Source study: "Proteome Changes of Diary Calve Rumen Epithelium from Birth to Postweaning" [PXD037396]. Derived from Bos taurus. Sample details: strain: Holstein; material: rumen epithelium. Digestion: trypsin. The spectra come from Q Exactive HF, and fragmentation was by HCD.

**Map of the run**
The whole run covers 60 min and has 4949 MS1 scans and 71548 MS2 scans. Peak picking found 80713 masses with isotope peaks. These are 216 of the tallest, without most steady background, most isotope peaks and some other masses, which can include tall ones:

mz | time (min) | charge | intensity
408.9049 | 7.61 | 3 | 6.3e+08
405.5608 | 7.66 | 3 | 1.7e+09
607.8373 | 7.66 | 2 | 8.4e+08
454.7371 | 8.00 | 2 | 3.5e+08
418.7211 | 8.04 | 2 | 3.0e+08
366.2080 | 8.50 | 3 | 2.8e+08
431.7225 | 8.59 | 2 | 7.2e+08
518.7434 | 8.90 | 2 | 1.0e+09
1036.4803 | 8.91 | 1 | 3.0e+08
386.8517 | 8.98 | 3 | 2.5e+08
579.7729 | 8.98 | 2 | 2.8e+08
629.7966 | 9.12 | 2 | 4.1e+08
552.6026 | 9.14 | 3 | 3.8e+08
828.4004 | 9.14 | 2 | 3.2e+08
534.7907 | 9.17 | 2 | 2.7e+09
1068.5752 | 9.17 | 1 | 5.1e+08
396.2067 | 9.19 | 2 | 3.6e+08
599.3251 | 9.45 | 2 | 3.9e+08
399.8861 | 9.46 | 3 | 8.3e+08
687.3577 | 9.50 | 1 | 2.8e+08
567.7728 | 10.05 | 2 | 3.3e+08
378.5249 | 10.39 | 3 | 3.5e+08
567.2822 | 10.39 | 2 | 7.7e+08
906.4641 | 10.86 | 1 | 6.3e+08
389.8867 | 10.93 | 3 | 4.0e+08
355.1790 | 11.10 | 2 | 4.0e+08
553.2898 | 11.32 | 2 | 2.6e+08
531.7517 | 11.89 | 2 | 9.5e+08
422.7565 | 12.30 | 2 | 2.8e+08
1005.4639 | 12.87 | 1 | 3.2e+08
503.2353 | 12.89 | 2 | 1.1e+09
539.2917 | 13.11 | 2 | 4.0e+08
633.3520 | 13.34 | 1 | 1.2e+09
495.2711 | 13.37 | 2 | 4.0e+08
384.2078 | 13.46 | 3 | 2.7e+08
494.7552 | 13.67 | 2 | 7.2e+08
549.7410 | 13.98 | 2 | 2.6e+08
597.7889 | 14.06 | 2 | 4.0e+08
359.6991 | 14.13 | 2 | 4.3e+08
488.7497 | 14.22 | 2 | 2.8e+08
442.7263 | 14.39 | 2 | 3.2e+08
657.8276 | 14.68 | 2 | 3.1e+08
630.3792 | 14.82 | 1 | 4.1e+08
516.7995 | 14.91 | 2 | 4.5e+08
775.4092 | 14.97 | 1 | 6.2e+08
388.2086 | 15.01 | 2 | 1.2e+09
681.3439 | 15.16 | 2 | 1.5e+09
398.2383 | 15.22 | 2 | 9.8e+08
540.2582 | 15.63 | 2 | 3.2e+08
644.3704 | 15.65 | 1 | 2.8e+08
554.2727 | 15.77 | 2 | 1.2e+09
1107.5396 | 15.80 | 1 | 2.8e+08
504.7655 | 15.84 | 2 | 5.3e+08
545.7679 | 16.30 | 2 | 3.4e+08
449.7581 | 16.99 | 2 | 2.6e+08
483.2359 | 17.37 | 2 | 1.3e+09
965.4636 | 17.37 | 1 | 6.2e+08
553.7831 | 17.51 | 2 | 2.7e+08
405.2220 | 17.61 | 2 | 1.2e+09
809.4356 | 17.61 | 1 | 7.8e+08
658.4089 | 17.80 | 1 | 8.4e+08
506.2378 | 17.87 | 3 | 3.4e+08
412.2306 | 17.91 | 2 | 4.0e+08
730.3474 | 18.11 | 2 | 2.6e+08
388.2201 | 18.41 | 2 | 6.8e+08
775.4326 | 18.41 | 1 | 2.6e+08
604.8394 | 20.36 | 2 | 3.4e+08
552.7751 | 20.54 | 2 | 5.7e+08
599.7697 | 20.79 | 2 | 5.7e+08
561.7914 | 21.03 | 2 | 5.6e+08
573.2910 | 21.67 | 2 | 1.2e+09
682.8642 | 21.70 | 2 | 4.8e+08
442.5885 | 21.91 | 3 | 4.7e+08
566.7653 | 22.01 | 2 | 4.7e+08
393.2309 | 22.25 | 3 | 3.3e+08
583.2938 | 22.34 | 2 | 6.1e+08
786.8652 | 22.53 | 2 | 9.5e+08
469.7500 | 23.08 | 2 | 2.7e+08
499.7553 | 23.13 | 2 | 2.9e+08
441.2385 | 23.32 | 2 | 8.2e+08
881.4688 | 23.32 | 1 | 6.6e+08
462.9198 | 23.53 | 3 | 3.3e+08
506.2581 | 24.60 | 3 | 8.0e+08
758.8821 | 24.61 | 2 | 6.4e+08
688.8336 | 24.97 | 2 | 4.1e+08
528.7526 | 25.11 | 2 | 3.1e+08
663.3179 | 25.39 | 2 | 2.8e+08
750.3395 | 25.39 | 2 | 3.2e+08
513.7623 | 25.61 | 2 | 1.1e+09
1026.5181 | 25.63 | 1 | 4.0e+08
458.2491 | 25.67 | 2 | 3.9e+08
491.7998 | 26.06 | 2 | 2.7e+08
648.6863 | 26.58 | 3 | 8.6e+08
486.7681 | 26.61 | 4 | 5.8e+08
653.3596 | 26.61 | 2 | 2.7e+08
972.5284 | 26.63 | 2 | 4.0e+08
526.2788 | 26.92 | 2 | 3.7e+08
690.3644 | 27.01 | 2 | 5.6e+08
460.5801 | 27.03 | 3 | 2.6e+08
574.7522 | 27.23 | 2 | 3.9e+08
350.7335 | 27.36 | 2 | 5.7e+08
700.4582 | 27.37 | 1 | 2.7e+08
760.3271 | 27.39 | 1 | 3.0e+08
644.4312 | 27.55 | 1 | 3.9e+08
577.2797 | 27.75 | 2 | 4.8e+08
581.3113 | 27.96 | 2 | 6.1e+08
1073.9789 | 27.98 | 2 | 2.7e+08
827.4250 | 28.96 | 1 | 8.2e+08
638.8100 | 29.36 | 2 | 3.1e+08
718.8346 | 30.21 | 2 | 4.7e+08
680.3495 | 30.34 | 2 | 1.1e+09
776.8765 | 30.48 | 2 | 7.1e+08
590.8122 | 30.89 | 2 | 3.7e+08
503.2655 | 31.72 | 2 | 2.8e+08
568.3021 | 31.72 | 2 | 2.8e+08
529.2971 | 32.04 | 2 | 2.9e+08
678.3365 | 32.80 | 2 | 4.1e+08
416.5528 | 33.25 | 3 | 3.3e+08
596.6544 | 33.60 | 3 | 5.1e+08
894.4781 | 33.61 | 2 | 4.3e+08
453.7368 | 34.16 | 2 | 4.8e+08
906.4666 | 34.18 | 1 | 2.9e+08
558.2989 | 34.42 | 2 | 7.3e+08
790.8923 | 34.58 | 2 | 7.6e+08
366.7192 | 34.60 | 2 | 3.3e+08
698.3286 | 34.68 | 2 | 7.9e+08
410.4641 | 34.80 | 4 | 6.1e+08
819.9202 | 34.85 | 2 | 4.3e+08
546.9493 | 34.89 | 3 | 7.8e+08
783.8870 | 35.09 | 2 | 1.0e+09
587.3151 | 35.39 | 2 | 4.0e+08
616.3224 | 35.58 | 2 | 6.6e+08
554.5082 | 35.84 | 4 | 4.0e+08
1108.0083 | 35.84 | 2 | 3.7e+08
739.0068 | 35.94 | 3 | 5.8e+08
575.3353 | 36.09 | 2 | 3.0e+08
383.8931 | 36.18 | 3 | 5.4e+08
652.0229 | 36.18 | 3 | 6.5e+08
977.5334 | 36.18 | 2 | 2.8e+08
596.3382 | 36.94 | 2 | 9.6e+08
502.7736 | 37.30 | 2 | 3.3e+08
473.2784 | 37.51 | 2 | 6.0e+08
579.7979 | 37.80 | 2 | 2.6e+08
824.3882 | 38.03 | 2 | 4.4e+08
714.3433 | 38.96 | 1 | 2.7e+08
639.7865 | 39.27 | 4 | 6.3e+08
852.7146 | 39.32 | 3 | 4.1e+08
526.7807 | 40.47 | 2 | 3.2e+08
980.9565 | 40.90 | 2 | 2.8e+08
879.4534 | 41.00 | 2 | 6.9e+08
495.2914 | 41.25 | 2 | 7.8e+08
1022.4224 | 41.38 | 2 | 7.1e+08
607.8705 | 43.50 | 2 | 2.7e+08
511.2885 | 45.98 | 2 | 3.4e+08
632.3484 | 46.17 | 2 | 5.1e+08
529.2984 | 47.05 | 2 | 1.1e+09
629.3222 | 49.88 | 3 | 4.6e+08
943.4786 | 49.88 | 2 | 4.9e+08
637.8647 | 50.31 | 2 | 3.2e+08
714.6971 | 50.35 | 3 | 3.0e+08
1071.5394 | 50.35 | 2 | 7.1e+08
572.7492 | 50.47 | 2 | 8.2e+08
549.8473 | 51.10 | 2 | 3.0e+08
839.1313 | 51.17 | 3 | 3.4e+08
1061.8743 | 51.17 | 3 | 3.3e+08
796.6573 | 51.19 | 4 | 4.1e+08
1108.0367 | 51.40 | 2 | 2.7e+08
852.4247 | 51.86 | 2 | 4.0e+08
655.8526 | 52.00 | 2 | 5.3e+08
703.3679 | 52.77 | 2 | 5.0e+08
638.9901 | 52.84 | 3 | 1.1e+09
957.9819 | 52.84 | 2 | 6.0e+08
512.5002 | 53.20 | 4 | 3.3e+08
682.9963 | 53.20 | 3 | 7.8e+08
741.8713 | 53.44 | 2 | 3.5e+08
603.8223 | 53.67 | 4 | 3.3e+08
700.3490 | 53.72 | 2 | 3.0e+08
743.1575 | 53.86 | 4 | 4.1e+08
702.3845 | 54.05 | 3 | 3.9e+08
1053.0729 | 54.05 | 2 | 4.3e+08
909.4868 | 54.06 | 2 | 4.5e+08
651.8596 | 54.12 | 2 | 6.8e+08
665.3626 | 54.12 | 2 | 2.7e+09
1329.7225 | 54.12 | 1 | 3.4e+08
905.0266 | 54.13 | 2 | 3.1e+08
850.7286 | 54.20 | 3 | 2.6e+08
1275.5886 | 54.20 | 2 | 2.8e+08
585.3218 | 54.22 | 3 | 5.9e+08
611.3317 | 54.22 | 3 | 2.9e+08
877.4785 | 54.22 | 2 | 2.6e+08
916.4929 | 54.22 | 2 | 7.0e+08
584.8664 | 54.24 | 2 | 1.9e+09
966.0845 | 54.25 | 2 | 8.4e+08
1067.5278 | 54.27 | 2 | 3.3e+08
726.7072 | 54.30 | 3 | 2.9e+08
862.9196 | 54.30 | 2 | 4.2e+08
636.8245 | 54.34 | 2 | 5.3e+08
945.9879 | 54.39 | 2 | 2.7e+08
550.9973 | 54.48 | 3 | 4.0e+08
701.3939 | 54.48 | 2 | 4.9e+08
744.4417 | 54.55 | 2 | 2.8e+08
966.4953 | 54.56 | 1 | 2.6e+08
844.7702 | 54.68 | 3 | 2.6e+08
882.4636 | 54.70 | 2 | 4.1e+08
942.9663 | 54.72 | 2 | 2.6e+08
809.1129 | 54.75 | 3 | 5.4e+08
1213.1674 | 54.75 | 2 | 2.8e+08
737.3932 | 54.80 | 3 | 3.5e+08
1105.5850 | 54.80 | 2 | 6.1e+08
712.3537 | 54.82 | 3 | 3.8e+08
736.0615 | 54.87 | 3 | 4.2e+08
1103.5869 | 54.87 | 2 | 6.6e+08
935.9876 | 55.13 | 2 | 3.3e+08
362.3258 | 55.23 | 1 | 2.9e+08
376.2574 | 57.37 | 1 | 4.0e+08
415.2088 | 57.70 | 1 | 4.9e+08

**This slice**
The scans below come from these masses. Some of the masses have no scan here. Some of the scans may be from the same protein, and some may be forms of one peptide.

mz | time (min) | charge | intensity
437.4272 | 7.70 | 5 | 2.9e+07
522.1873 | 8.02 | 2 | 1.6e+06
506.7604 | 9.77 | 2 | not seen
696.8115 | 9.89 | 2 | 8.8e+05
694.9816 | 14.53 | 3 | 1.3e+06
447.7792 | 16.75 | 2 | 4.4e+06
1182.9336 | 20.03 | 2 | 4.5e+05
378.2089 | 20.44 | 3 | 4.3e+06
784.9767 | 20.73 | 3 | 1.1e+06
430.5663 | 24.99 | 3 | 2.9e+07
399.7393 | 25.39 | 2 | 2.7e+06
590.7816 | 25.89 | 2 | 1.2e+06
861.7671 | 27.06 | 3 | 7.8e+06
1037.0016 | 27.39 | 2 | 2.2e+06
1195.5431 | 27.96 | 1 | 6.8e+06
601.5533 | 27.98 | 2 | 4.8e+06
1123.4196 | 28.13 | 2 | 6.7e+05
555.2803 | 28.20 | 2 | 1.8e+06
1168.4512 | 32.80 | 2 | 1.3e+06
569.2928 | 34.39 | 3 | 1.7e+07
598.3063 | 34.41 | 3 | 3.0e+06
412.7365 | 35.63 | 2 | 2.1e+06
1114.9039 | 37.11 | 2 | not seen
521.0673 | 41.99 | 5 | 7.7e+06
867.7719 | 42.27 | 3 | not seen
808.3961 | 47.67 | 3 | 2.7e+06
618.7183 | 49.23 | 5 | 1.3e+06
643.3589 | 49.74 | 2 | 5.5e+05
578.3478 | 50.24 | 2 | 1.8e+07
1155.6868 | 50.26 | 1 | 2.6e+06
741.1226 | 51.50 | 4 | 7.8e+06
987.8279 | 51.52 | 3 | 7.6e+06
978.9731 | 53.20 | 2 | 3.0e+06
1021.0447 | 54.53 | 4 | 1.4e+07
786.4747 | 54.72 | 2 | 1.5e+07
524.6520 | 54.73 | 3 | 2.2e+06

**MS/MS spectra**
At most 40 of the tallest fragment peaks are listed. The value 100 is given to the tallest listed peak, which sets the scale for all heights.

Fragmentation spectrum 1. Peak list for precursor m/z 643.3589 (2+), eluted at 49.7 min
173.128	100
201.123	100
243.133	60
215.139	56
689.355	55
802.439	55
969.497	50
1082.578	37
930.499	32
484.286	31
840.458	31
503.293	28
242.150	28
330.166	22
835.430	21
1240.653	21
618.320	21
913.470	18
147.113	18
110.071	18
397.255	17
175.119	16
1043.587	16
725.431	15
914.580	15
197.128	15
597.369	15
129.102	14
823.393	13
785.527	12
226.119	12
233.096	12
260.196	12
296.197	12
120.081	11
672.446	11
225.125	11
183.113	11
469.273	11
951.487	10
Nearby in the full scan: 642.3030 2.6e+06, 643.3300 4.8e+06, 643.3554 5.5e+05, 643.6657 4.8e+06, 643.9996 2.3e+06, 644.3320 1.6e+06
Peak assignments: y1 +R = 175.119; y5 = 503.293; y6 +D = 618.320; y7 +A = 689.355; y8 +L = 802.439; y9 +Q = 930.499; y10 +L = 1043.587; b2 +EL = 243.133; y9-NH3 = 913.470; b2-H2O = 225.125; a2 = 215.139; int ALG = 242.150
Putative peptide: ELLQLADALGSR, confident

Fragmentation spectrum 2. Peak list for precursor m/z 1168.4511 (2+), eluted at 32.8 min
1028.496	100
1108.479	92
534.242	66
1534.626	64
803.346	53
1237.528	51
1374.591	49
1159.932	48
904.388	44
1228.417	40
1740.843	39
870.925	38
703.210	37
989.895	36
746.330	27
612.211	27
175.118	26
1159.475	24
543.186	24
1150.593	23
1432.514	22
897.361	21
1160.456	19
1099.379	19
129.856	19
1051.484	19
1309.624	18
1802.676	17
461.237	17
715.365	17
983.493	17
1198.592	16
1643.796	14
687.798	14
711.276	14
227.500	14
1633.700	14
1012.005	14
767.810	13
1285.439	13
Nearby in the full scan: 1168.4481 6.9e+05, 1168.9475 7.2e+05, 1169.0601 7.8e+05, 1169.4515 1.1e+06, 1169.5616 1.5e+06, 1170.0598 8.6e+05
Peak assignments: y1 +R = 175.118; y4 +C[Carbamidomethyl]AQ = 534.242; y6 +PD = 746.330; y7 +G = 803.346; y8 +T = 904.388; y10 +GF = 1108.479; y11 +E = 1237.528; y12 +H = 1374.591; y12++ = 687.798; y13 +C[Carbamidomethyl] = 1534.626; y13++ = 767.810; y14 +V = 1633.700; y15++ +C[Carbamidomethyl] = 897.361; b5 = 543.186; b6 +C[Carbamidomethyl] = 703.210; b9 +VC[Carbamidomethyl]H = 1099.379; b10 +E = 1228.417; b11 +G = 1285.439; b12 +F = 1432.514; b16 = 1802.676; prec-NH3++ = 1159.932
Putative peptide: C[Carbamidomethyl]VDGQ[Ammonia-loss]C[Carbamidomethyl]VC[Carbamidomethyl]HEGFTGPDC[Carbamidomethyl]AQR, possible

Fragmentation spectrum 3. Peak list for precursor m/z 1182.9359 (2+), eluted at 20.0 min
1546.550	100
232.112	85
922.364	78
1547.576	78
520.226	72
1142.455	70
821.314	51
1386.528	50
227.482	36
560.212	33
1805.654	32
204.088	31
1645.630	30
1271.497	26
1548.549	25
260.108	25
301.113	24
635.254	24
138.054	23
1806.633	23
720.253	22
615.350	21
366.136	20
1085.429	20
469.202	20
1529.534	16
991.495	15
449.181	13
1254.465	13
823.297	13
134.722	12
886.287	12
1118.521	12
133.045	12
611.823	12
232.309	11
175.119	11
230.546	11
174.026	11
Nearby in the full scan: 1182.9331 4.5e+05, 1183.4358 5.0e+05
Peak assignments: y1 +R = 175.119; y4 +C[Carbamidomethyl]GQ = 520.226; y5 +D = 635.254; y7 +GE = 821.314; y8 +T = 922.364; y9 +Y = 1085.429; y10 +G = 1142.455; y11 +E = 1271.497; y12 +D = 1386.528; y13 +C[Carbamidomethyl] = 1546.550; y14 +V = 1645.630; y15 +C[Carbamidomethyl] = 1805.654; b2 +C[Carbamidomethyl]V = 260.108; b5 +N[Deamidated]GQ = 560.212; b6 +C[Carbamidomethyl] = 720.253; y11-NH3 = 1254.465; y13-NH3 = 1529.534; a1 = 133.045; a2 = 232.112; int N[Deamidated]GQ = 301.113
Putative peptide: C[Carbamidomethyl]VN[Deamidated]GQC[Carbamidomethyl]VC[Carbamidomethyl]DEGYTGEDC[Carbamidomethyl]GQR, probable

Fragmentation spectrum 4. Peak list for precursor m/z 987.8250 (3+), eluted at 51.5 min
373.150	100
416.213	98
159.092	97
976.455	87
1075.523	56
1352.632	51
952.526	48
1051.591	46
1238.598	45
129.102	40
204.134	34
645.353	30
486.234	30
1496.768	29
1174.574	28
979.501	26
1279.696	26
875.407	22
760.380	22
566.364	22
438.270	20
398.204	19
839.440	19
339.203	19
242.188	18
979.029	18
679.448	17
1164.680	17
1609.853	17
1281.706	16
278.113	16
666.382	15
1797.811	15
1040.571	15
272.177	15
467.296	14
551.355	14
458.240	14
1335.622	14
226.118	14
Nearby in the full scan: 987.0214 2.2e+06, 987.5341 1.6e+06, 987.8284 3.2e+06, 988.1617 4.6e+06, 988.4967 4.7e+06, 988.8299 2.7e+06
Peak assignments: y2 +GK = 204.134; y4 +PN[Deamidated] = 416.213; y6 +TK = 645.353; y7 +D = 760.380; y8 +D = 875.407; y9 +T = 976.455; y10 +V = 1075.523; y11 +Y = 1238.598; y12 +N = 1352.632; y16 = 1797.811; y22++ = 1174.574; b3 +GEW = 373.150; b4 +I = 486.234; b8 = 839.440; b9 +I = 952.526; b10 +V = 1051.591; b11 +I = 1164.680; b12 +D = 1279.696; b14 +C[Carbamidomethyl]G = 1496.768; b15 +I = 1609.853; y1-H2O = 129.102; y4-H2O = 398.204; y12-NH3 = 1335.622; a4 = 458.240; int PGA = 226.118; int IK = 242.188; int NY = 278.113; int PGAI = 339.203; int PGAIV = 438.270; int PGAIVI = 551.355; immonium W = 159.092
Putative peptide: GEWIKPGAIVIDC[Carbamidomethyl]GINYVTDDTKPN[Deamidated]GK, confident

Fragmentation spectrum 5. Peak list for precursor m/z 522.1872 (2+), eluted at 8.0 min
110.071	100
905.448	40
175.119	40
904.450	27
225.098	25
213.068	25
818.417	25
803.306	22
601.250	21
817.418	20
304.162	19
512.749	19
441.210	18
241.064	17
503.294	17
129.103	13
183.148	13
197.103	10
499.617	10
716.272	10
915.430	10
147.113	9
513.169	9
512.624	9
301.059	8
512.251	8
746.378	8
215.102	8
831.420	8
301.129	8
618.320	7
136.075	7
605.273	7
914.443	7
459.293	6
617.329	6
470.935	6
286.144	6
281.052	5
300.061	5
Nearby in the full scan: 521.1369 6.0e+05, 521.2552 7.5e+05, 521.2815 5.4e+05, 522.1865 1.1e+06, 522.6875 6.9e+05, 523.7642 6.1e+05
Peak assignments: y1 +R = 175.119; y2 +E = 304.162; y4 +C[Carbamidomethyl]H = 601.250; y4++ = 301.129; y5 +D = 716.272; y6 +S = 803.306; b2 +C[Pyro-carbamidomethyl]P = 241.064; a2 = 213.068; immonium H = 110.071
Putative peptide: C[Pyro-carbamidomethyl]PSDC[Carbamidomethyl]HER, likely

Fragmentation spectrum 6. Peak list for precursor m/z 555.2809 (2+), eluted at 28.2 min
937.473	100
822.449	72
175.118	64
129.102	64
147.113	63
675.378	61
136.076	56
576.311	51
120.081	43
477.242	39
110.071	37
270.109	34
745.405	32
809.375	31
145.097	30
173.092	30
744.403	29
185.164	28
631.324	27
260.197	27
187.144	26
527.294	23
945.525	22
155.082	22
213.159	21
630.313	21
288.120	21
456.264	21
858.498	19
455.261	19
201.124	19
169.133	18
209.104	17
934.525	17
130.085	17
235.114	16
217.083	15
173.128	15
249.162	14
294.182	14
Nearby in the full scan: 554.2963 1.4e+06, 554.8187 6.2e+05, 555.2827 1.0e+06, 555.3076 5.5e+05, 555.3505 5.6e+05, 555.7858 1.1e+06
Peak assignments: no assignments
Putative peptide: unidentified

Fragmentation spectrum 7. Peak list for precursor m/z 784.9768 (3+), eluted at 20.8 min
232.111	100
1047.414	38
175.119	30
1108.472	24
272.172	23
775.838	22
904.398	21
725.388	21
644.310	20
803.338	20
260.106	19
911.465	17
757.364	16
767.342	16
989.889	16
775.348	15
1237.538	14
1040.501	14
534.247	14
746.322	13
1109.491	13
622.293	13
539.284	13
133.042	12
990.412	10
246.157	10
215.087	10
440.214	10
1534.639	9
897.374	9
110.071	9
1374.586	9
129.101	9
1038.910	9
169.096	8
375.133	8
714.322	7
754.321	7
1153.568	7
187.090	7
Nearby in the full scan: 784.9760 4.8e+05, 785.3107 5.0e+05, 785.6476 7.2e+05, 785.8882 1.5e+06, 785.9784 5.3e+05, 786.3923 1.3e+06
Peak assignments: y1 +R = 175.119; y4 +C[Carbamidomethyl]AQ = 534.247; y6 +PD = 746.322; y7 +G = 803.338; y8 +T = 904.398; y10 +GF = 1108.472; y11 +E = 1237.538; y12 +H = 1374.586; y13 +C[Carbamidomethyl] = 1534.639; y15++ +C[Carbamidomethyl]V = 897.374; y17++ +GQ = 989.889; y18++ +D = 1047.414; b2 +C[Carbamidomethyl]V = 260.106; b3 +D = 375.133; y18-NH3++ = 1038.910; a1 = 133.042; a2 = 232.111; immonium H = 110.071
Putative peptide: C[Carbamidomethyl]VDGQC[Carbamidomethyl]VC[Carbamidomethyl]HEGFTGPDC[Carbamidomethyl]AQR, confident

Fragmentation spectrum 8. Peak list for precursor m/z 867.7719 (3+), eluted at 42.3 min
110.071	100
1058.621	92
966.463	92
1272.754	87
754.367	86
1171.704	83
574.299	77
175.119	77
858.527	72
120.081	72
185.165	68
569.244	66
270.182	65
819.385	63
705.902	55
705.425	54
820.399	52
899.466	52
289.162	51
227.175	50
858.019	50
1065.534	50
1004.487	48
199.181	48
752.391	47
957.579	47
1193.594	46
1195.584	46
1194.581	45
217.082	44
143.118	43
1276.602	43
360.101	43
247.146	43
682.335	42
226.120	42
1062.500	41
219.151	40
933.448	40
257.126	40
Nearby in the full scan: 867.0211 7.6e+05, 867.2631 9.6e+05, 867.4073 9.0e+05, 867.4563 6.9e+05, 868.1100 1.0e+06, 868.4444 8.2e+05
Peak assignments: y8 = 933.448; y9 +A = 1004.487; b3 +IVG = 270.182; a2 = 185.165; immonium H = 110.071
Putative peptide: IVGAPMHDLLLWNHATVTTC[Carbamidomethyl]HSK, possible

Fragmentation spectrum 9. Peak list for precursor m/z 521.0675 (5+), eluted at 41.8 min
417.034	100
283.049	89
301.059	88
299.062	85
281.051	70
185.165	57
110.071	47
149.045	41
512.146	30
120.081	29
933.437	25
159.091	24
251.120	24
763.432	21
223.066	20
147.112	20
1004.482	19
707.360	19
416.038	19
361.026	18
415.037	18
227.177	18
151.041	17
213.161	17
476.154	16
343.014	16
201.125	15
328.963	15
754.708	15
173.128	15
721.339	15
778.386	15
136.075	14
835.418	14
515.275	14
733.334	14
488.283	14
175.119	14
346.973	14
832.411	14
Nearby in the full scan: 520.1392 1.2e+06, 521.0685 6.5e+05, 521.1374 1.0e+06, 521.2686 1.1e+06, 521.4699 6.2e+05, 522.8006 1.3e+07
Peak assignments: y1 +K = 147.112; y6 = 733.334; y7 +V = 832.411; y8 +T = 933.437; y9 +A = 1004.482; y12++ +WNH = 721.339; b2 +IV = 213.161; b10-H2O++ = 515.275; a2 = 185.165; int PMHDLL = 707.360; immonium H = 110.071; immonium W = 159.091
Putative peptide: IVGAPMHDLLLWNHATVTTC[Carbamidomethyl]HSK, probable

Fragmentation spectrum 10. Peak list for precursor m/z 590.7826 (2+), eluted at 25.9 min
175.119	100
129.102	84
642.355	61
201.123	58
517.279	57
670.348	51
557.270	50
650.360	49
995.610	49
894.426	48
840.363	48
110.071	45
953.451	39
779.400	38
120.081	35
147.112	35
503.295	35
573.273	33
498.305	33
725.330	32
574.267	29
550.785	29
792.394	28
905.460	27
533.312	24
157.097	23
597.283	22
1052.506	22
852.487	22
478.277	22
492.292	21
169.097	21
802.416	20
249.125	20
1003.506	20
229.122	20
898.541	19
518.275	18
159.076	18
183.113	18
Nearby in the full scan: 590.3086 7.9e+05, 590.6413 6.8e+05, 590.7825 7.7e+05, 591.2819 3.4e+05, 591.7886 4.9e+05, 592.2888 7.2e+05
Peak assignments: y1 +R = 175.119; y4 +TLN = 503.295; y5 +F = 650.360; y6 +E = 779.400; y7 +D = 894.426; y9 +GT = 1052.506; immonium F = 120.081
Putative peptide: GAGTDEFTLNR, confident

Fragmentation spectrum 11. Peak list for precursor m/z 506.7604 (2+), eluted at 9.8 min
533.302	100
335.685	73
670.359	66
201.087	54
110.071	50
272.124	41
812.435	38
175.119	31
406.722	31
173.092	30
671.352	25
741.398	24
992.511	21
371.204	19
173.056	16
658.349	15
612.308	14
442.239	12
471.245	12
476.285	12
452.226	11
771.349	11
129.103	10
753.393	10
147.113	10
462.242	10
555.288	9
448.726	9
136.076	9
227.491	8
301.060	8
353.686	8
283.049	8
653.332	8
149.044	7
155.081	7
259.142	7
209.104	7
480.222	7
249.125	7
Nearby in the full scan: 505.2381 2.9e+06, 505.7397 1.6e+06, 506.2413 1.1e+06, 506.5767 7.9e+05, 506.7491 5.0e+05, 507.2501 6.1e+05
Peak assignments: y1 +R = 175.119; y4 +TVT = 476.285; y5 +G = 533.302; y6 +H = 670.359; y6++ = 335.685; y7 +A = 741.398; y7++ = 371.204; y8 +A = 812.435; y8++ = 406.722; y9++ +E = 471.245; b2 +AE = 201.087; b3 +A = 272.124; b5 +AH = 480.222; y2-NH3 = 259.142; y6-NH3 = 653.332; y9-H2O++ = 462.242; a2 = 173.092; a5 = 452.226; int AH = 209.104; immonium H = 110.071
Putative peptide: AEAAHGTVTR, confident

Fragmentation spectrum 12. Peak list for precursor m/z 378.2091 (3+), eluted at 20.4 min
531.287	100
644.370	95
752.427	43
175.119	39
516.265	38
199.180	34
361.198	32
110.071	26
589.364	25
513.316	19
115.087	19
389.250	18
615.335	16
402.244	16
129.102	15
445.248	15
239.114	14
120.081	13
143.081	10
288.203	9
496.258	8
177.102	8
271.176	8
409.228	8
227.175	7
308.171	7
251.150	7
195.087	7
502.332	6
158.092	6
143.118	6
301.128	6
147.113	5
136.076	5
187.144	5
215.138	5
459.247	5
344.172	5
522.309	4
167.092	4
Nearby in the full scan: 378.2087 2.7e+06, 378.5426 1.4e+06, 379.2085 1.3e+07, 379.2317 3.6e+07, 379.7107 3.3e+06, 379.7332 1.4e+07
Peak assignments: y1 +R = 175.119; y2 +I = 288.203; y3 +T = 389.250; y4 +I = 502.332; y5 +S = 589.364; y6 +Y = 752.427; y7++ +H = 445.248; y9++ +AT = 531.287; b2 +AA = 143.081; y1-NH3 = 158.092; y2-NH3 = 271.176; a2 = 115.087; int IT-CO = 187.144; int IT = 215.138; int TH = 239.114; int HY = 301.128; immonium H = 110.071; immonium Y = 136.076
Putative peptide: AATHYSITIR, confident

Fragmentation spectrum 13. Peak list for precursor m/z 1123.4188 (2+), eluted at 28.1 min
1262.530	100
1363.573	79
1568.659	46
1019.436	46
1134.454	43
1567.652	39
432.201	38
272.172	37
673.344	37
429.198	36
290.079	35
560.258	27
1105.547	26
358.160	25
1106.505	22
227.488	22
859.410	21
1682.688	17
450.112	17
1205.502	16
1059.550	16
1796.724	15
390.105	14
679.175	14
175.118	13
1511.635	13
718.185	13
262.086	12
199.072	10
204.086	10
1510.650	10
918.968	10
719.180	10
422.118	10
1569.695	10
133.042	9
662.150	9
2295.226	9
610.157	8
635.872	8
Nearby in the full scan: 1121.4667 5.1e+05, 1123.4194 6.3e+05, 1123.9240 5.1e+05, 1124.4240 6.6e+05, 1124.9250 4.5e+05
Peak assignments: y1 +R = 175.118; y2 +P = 272.172; y3 +C[Carbamidomethyl] = 432.201; y4 +Q = 560.258; y5 +L = 673.344; y7 +GE = 859.410; y8 +C[Carbamidomethyl] = 1019.436; y9 +D = 1134.454; y10 +A = 1205.502; y11 +G = 1262.530; y12 +T = 1363.573; y13 +F = 1510.650; y14 +G = 1567.652; y15 +D = 1682.688; y16 +N = 1796.724; b2 +C[Carbamidomethyl]E = 290.079; b3 +C[Carbamidomethyl] = 450.112; b5 +ND = 679.175; b5-NH3 = 662.150; b6-H2O = 718.185; b6-NH3 = 719.180; a1 = 133.042; a2 = 262.086; a3 = 422.118; int C[Carbamidomethyl]ND = 390.105; y14 13C = 1568.659
Putative peptide: C[Carbamidomethyl]EC[Carbamidomethyl]NDGFTGADC[Carbamidomethyl]GELQC[Carbamidomethyl]PR, confident

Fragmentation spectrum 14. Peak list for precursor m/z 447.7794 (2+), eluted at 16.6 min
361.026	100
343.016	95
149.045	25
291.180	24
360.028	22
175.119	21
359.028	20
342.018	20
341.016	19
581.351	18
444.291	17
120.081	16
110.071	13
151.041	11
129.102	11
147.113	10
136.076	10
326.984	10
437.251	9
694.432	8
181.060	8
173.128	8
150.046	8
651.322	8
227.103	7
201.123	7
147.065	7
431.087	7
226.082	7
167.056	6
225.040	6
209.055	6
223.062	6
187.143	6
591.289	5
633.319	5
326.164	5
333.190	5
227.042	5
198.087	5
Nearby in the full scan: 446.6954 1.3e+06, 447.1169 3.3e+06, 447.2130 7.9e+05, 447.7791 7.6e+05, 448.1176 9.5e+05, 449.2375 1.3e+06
Peak assignments: y1 +R = 175.119; y4 +GVI = 444.291; y5 +H = 581.351; y5++ = 291.180; y6 +I = 694.432; b2 +VT = 201.123; a2 = 173.128; immonium H = 110.071
Putative peptide: VTIHGVIR, confident

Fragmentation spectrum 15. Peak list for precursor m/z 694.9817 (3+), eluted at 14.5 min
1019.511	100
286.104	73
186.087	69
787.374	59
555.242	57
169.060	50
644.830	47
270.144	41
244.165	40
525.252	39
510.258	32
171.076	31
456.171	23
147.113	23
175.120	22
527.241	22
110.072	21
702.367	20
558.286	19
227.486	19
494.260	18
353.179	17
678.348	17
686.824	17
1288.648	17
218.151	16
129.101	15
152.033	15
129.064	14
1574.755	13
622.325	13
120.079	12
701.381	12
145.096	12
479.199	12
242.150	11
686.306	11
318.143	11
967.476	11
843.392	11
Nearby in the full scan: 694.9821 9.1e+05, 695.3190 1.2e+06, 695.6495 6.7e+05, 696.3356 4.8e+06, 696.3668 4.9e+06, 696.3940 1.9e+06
Peak assignments: no assignments
Putative peptide: no peptide assigned

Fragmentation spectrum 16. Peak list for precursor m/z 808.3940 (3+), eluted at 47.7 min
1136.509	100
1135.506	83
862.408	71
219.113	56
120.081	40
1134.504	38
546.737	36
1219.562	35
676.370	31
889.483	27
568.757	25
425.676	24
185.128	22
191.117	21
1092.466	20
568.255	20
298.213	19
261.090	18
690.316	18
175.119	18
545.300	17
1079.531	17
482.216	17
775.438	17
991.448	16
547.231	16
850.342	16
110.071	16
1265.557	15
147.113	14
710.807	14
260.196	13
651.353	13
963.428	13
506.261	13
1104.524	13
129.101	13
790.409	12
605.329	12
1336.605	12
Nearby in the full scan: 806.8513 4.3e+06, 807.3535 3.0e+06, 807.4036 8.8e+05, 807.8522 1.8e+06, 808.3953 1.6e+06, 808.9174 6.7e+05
Peak assignments: y1 +K = 147.113; y2 +L = 260.196; y4 +MD = 506.261; y5 +V = 605.329; y6 +A = 676.370; y7 +V = 775.438; y8 +N = 889.483; b7 = 690.316; b8 +C[Carbamidomethyl] = 850.342; b8++ = 425.676; b9 +I = 963.428; b9++ = 482.216; b10 +E = 1092.466; b10++ = 546.737; b13++ +VDN = 710.807; y1-H2O = 129.101; immonium H = 110.071
Putative peptide: AGGMHHVC[Carbamidomethyl]IEVDNINVAVMDLK selected as M+1, confident

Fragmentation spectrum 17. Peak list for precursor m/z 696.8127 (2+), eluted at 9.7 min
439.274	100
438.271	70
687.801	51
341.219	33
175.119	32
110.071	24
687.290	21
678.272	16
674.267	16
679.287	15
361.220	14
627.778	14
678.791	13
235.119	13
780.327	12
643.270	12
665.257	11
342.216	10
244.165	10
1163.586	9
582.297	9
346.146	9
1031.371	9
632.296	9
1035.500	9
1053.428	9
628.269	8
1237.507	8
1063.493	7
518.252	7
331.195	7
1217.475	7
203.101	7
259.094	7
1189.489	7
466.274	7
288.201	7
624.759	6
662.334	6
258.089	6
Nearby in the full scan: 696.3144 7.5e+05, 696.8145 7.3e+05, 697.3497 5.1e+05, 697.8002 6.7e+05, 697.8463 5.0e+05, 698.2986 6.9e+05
Peak assignments: y1 +R = 175.119; y5 = 643.270; y6 +H = 780.327; y8 +C[Carbamidomethyl]L = 1053.428; y10++ +PL = 632.296; prec-H2O++ = 687.801; immonium H = 110.071
Putative peptide: EPLC[Carbamidomethyl]LHNC[Carbamidomethyl]HGR, confident

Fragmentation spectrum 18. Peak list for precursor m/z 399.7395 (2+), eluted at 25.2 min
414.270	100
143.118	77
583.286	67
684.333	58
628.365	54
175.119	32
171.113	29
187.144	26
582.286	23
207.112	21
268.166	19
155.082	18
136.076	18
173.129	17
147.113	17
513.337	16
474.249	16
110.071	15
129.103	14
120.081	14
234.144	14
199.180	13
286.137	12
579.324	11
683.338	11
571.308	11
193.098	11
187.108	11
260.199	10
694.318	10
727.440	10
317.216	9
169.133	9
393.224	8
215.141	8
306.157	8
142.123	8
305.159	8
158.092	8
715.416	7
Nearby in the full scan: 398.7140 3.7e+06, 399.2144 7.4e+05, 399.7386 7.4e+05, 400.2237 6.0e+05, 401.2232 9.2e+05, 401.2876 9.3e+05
Peak assignments: y1 +K = 147.113; y2 +L = 260.199; y3 +G = 317.216; y4 +P = 414.270; y5 +V = 513.337; y6 +D = 628.365; y7 +V = 727.440; b2 +AV = 171.113; b3 +D = 286.137; y1-H2O = 129.103; a2 = 143.118; int PGL = 268.166
Putative peptide: AVDVPGLK, confident

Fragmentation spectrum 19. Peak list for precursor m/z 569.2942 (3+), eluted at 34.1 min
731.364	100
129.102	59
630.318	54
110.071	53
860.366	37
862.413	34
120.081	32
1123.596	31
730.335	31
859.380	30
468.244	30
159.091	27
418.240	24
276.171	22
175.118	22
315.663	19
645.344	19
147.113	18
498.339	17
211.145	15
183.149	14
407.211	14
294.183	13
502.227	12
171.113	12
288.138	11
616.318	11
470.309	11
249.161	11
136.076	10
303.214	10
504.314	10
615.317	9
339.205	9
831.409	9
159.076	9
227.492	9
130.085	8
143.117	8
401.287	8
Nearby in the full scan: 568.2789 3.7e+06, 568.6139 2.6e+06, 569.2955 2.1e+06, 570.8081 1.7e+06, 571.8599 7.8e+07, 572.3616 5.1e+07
Peak assignments: y1 +R = 175.118; y5 = 645.344; y11 = 1123.596; b2 +AS = 159.076; b13-H2O++ = 615.317; immonium H = 110.071; immonium W = 159.091
Putative peptide: ASLSSHPGAGPVWNLGR, possible

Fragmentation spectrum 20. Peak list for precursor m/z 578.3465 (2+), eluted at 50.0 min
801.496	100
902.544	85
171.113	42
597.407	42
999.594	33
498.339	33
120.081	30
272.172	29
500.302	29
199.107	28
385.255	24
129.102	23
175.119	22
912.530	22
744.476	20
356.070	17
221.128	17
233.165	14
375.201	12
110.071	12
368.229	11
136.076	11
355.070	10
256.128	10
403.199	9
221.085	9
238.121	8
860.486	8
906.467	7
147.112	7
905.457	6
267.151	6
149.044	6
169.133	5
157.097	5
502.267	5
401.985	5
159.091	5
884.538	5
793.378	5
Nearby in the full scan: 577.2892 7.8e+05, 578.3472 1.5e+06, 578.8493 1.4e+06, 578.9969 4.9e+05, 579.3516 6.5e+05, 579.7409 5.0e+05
Peak assignments: y1 +R = 175.119; y3 +PI = 385.255; y4 +L = 498.339; y5 +V = 597.407; y6 +F = 744.476; y7 +G = 801.496; y8 +T = 902.544; y9 +P = 999.594; y9++ = 500.302; b2 +GV = 157.097; y3-NH3 = 368.229; y8-H2O = 884.538; a2 = 129.102; int PT-CO = 171.113; int PT = 199.107; int PTG = 256.128; int PTGF = 403.199; int PTGFV = 502.267; immonium F = 120.081
Putative peptide: GVPTGFVLPIR, confident

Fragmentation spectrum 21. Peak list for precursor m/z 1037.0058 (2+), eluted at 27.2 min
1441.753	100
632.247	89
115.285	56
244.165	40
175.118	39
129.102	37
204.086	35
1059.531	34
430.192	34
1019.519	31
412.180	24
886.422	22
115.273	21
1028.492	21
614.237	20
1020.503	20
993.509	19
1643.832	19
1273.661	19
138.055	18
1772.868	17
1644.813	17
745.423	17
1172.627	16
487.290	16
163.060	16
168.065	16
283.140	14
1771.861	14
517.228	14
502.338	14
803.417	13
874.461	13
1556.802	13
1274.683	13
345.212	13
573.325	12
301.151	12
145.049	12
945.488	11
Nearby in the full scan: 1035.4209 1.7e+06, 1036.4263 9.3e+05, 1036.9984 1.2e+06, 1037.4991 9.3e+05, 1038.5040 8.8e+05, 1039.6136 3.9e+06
Peak assignments: y2 +PK = 244.165; y3 +T = 345.212; y5 +LD = 573.325; y7 +TE = 803.417; y8 +A = 874.461; y9 +A = 945.488; y10 +N = 1059.531; y11 +I = 1172.627; y12 +T = 1273.661; y14 +PA = 1441.753; y15 +D = 1556.802; y16 +S = 1643.832; y17 +E = 1772.868; b3 +GDK = 301.151; b4 +E = 430.192; b5 +S = 517.228; b6 +D = 632.247; y1-H2O = 129.102; b3-H2O = 283.140; b4-H2O = 412.180; b6-H2O = 614.237; prec-NH3++ = 1028.492
Putative peptide: GDKESDPATINAATELDTPK, confident

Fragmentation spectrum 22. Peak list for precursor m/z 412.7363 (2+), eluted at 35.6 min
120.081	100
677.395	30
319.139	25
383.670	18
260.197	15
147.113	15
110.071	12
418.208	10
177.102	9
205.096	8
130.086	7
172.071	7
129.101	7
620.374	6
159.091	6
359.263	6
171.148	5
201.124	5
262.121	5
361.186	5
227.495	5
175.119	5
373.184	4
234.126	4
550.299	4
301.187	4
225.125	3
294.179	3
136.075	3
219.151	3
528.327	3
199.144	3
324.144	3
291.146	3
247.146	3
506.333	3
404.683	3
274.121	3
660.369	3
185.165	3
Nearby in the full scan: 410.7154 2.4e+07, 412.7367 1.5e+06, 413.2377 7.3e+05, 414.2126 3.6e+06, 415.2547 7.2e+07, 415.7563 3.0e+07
Peak assignments: y1 +K = 147.113; y2 +L = 260.197; y3 +V = 359.263; y4 +F = 506.333; y5 +N = 620.374; y6 +G = 677.395; b2 +FG = 205.096; b3 +N = 319.139; y1-H2O = 129.101; y1-NH3 = 130.086; y6-NH3 = 660.369; a2 = 177.102; a3 = 291.146; int GN = 172.071; int NFV = 361.186; int GNFV = 418.208; immonium F = 120.081
Putative peptide: FGNFVLK, confident

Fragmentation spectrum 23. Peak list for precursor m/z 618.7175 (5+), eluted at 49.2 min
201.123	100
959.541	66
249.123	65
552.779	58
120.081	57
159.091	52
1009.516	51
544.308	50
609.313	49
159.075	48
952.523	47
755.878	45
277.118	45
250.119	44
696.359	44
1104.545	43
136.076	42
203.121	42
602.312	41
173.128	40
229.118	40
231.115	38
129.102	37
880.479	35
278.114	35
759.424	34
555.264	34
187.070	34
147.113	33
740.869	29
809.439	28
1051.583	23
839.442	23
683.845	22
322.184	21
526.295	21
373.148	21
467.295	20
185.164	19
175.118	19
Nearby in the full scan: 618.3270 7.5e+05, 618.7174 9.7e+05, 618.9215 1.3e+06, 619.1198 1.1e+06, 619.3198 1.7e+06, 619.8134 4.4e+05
Against scan 4, this peptide measures about 128.10 Da heavier. Shared peaks include that scan's b3, b8, b9 and b10. Moved by the same mass: scan 4's y4 to 544.308 (y5 here), y9 to 1104.545 (y10 here).
Peak assignments: y1 +K = 147.113; y5 = 544.308; y10 = 1104.545; y10++ = 552.779; y11++ +V = 602.312; y12++ +Y = 683.845; y13++ +N = 740.869; b2 +GE = 187.070; b3 +W = 373.148; b8 = 839.442; b9 +I = 952.523; b10 +V = 1051.583; b10++ = 526.295; y1-H2O = 129.102; a2 = 159.075; immonium Y = 136.076; immonium W = 159.091
Putative peptide: GEWIKPGAIVIDC[Carbamidomethyl]GINYVTDDTKPN[Deamidated]GKK, probable

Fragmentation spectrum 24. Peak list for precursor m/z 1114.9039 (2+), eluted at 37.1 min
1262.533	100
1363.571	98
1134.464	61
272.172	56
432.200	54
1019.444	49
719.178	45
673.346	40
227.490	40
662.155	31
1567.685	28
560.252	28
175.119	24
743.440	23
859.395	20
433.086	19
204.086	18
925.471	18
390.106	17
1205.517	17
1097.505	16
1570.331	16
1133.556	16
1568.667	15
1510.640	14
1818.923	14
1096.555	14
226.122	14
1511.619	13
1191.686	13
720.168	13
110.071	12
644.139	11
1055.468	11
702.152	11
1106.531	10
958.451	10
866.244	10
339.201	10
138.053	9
Against scan 13, this peptide measures about 17.03 Da lighter. The peaks in common include that scan's y5, y8, y9, y10, y11, y12, y13 and y14. Moved by the same mass: scan 13's b3 to 433.086, b5 to 662.155.
Peak assignments: y1 +R = 175.119; y2 +P = 272.172; y3 +C[Carbamidomethyl] = 432.200; y5 +LQ = 673.346; y8 +C[Carbamidomethyl]GE = 1019.444; y9 +D = 1134.464; y10 +A = 1205.517; y11 +G = 1262.533; y12 +T = 1363.571; y13 +F = 1510.640; y14 +G = 1567.685; b3 +C[Pyro-carbamidomethyl]EC[Carbamidomethyl] = 433.086; b5 +ND = 662.155; b6 +G = 719.178; b7 +F = 866.244; b5-H2O = 644.139; b6-NH3 = 702.152; int C[Carbamidomethyl]ND = 390.106
Putative peptide: C[Pyro-carbamidomethyl]EC[Carbamidomethyl]NDGFTGADC[Carbamidomethyl]GELQC[Carbamidomethyl]PR, likely

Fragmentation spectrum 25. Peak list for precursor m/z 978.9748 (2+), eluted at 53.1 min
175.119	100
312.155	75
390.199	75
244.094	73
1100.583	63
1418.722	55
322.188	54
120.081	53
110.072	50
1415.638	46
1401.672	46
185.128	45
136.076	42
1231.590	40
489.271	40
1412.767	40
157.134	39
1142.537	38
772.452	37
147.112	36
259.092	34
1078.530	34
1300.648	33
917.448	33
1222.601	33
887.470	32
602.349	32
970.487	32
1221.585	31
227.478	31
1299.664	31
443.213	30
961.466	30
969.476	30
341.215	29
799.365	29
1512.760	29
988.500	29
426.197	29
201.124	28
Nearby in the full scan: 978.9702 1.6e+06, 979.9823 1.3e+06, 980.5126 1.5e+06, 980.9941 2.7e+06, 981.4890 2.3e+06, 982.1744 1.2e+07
Peak assignments: y1 +K = 147.112; y7 = 799.365; y10 +ETI = 1142.537; b2 +AL = 185.128; b4 +EE = 443.213; a2 = 157.134; immonium F = 120.081
Putative peptide: ALEEVC[Carbamidomethyl]IETIEAGFM[Oxidation]TK, probable

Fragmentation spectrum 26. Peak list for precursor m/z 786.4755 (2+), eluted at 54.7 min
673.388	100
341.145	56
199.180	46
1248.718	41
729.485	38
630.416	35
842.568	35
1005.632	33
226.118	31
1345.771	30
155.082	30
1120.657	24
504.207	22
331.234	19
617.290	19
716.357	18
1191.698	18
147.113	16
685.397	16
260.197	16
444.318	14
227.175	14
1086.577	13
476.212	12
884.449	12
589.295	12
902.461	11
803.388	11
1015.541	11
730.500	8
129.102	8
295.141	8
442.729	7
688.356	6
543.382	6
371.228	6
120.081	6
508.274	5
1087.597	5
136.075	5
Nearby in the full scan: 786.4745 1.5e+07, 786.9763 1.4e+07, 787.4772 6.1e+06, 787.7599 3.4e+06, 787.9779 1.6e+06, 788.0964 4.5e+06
Peak assignments: y1 +K = 147.113; y2 +L = 260.197; y3 +A = 331.234; y4 +I = 444.318; y5 +V = 543.382; y6 +S = 630.416; y7 +V = 729.485; y8 +L = 842.568; y9 +Y = 1005.632; y10 +D = 1120.657; y11 +A = 1191.698; y12 +G = 1248.718; y13 +P = 1345.771; y13++ = 673.388; b2 +LL = 227.175; y1-H2O = 129.102; a2 = 199.180; int PG = 155.082; int PGA = 226.118; int PGAD = 341.145; int SVIA = 371.228; int PGADY = 504.207; int PGADYL = 617.290; immonium Y = 136.075
Putative peptide: LLPGADYLVSVIALK, confident

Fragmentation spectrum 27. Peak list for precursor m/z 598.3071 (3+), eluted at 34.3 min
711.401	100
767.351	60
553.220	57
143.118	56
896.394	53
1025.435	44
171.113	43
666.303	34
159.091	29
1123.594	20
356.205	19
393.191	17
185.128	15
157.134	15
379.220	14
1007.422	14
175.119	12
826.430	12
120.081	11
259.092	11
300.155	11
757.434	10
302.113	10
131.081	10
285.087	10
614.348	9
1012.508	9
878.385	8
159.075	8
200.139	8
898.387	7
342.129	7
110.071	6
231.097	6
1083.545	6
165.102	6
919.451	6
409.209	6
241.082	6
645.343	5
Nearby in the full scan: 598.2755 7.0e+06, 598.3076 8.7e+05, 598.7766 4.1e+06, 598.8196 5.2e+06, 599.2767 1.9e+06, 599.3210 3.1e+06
Peak assignments: y1 +R = 175.119; y5 = 645.343; y11 = 1123.594; b2 +SA = 159.075; a2 = 131.081; immonium H = 110.071; immonium W = 159.091
Putative peptide: SASLSSHPGAGPVWNLGR, possible

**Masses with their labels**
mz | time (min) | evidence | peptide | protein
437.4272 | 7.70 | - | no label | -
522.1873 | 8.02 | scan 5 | C[Pyro-carbamidomethyl]PSDC[Carbamidomethyl]HER (uncertain) | TNC, if the peptide is right
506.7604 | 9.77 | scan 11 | AEAAHGTVTR | IDH1 (or a close relative)
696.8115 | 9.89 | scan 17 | EPLC[Carbamidomethyl]LHNC[Carbamidomethyl]HGR | TNC
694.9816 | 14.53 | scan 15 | no label | -
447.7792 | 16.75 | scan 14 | VTIHGVIR | TNC
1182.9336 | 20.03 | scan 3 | C[Carbamidomethyl]VN[Deamidated]GQC[Carbamidomethyl]VC[Carbamidomethyl]DEGYTGEDC[Carbamidomethyl]GQR | TNC
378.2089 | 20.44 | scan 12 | AATHYSITIR | TNC
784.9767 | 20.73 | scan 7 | C[Carbamidomethyl]VDGQC[Carbamidomethyl]VC[Carbamidomethyl]HEGFTGPDC[Carbamidomethyl]AQR | TNC
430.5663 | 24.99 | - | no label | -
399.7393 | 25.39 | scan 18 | AVDVPGLK | TNC
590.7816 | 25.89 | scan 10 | GAGTDEFTLNR | ANXA3
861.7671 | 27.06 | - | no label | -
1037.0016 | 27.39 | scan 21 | GDKESDPATINAATELDTPK | TNC
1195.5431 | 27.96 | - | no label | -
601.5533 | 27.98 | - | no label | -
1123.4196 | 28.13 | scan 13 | C[Carbamidomethyl]EC[Carbamidomethyl]NDGFTGADC[Carbamidomethyl]GELQC[Carbamidomethyl]PR | TNC
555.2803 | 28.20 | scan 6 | no label | -
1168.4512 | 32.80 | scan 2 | C[Carbamidomethyl]VDGQ[Ammonia-loss]C[Carbamidomethyl]VC[Carbamidomethyl]HEGFTGPDC[Carbamidomethyl]AQR (uncertain) | TNC, if the peptide is right
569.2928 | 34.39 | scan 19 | ASLSSHPGAGPVWNLGR (only a guess) | MCEE, if the peptide is right
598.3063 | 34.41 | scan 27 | SASLSSHPGAGPVWNLGR (only a guess) | MCEE, if the peptide is right
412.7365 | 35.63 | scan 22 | FGNFVLK | UMPS
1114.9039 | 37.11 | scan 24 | C[Pyro-carbamidomethyl]EC[Carbamidomethyl]NDGFTGADC[Carbamidomethyl]GELQC[Carbamidomethyl]PR (uncertain) | TNC, if the peptide is right
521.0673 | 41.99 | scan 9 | IVGAPMHDLLLWNHATVTTC[Carbamidomethyl]HSK | MTHFD1
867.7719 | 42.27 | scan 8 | IVGAPMHDLLLWNHATVTTC[Carbamidomethyl]HSK (uncertain) | MTHFD1, if the peptide is right
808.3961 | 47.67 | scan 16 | AGGMHHVC[Carbamidomethyl]IEVDNINVAVMDLK selected as M+1 | MCEE
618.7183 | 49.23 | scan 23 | GEWIKPGAIVIDC[Carbamidomethyl]GINYVTDDTKPN[Deamidated]GKK | MTHFD1
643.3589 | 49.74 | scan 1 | ELLQLADALGSR | UMPS
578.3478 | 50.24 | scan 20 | GVPTGFVLPIR | MTHFD1
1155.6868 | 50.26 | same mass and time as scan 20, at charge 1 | GVPTGFVLPIR | MTHFD1
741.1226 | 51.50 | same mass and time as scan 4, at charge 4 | GEWIKPGAIVIDC[Carbamidomethyl]GINYVTDDTKPN[Deamidated]GK | MTHFD1
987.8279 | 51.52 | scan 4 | GEWIKPGAIVIDC[Carbamidomethyl]GINYVTDDTKPN[Deamidated]GK | MTHFD1
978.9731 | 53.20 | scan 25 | ALEEVC[Carbamidomethyl]IETIEAGFM[Oxidation]TK | IDH1
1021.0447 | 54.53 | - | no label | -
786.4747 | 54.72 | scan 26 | LLPGADYLVSVIALK | TNC
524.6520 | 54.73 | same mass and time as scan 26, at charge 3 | LLPGADYLVSVIALK | TNC

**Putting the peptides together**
- Scans 1 and 22: 2 peptides of Uridine 5'-monophosphate synthase (UMPS, P31754). These scans cover residues 23-29 and 265-276 of its 480 residues.
- Scans 3, 7, 12, 13, 14, 17, 18, 21 and 26: 9 peptides of Tenascin (TNC, A0A3Q1LLF1). These scans cover residues 281-291, 392-410, 418-437, 573-592, 970-989, 1128-1135, 1142-1149, 1227-1236 and 1678-1692 of its 2110 residues. Scans 2, 5 and 24 may belong here too.
- Scans 4, 9, 20 and 23: 4 peptides of C-1-tetrahydrofolate synthase, cytoplasmic (MTHFD1, A4FUD0). These scans cover residues 176-198, 224-251 and 879-889 of its 935 residues. Scan 8 may belong here too.
- Scans 11 and 25: 2 peptides of Isocitrate dehydrogenase [NADP] cytoplasmic (IDH1, Q9XSG3). These scans cover residues 305-314 and 358-374 of its 414 residues. 1 of the peptides could also come from a close relative.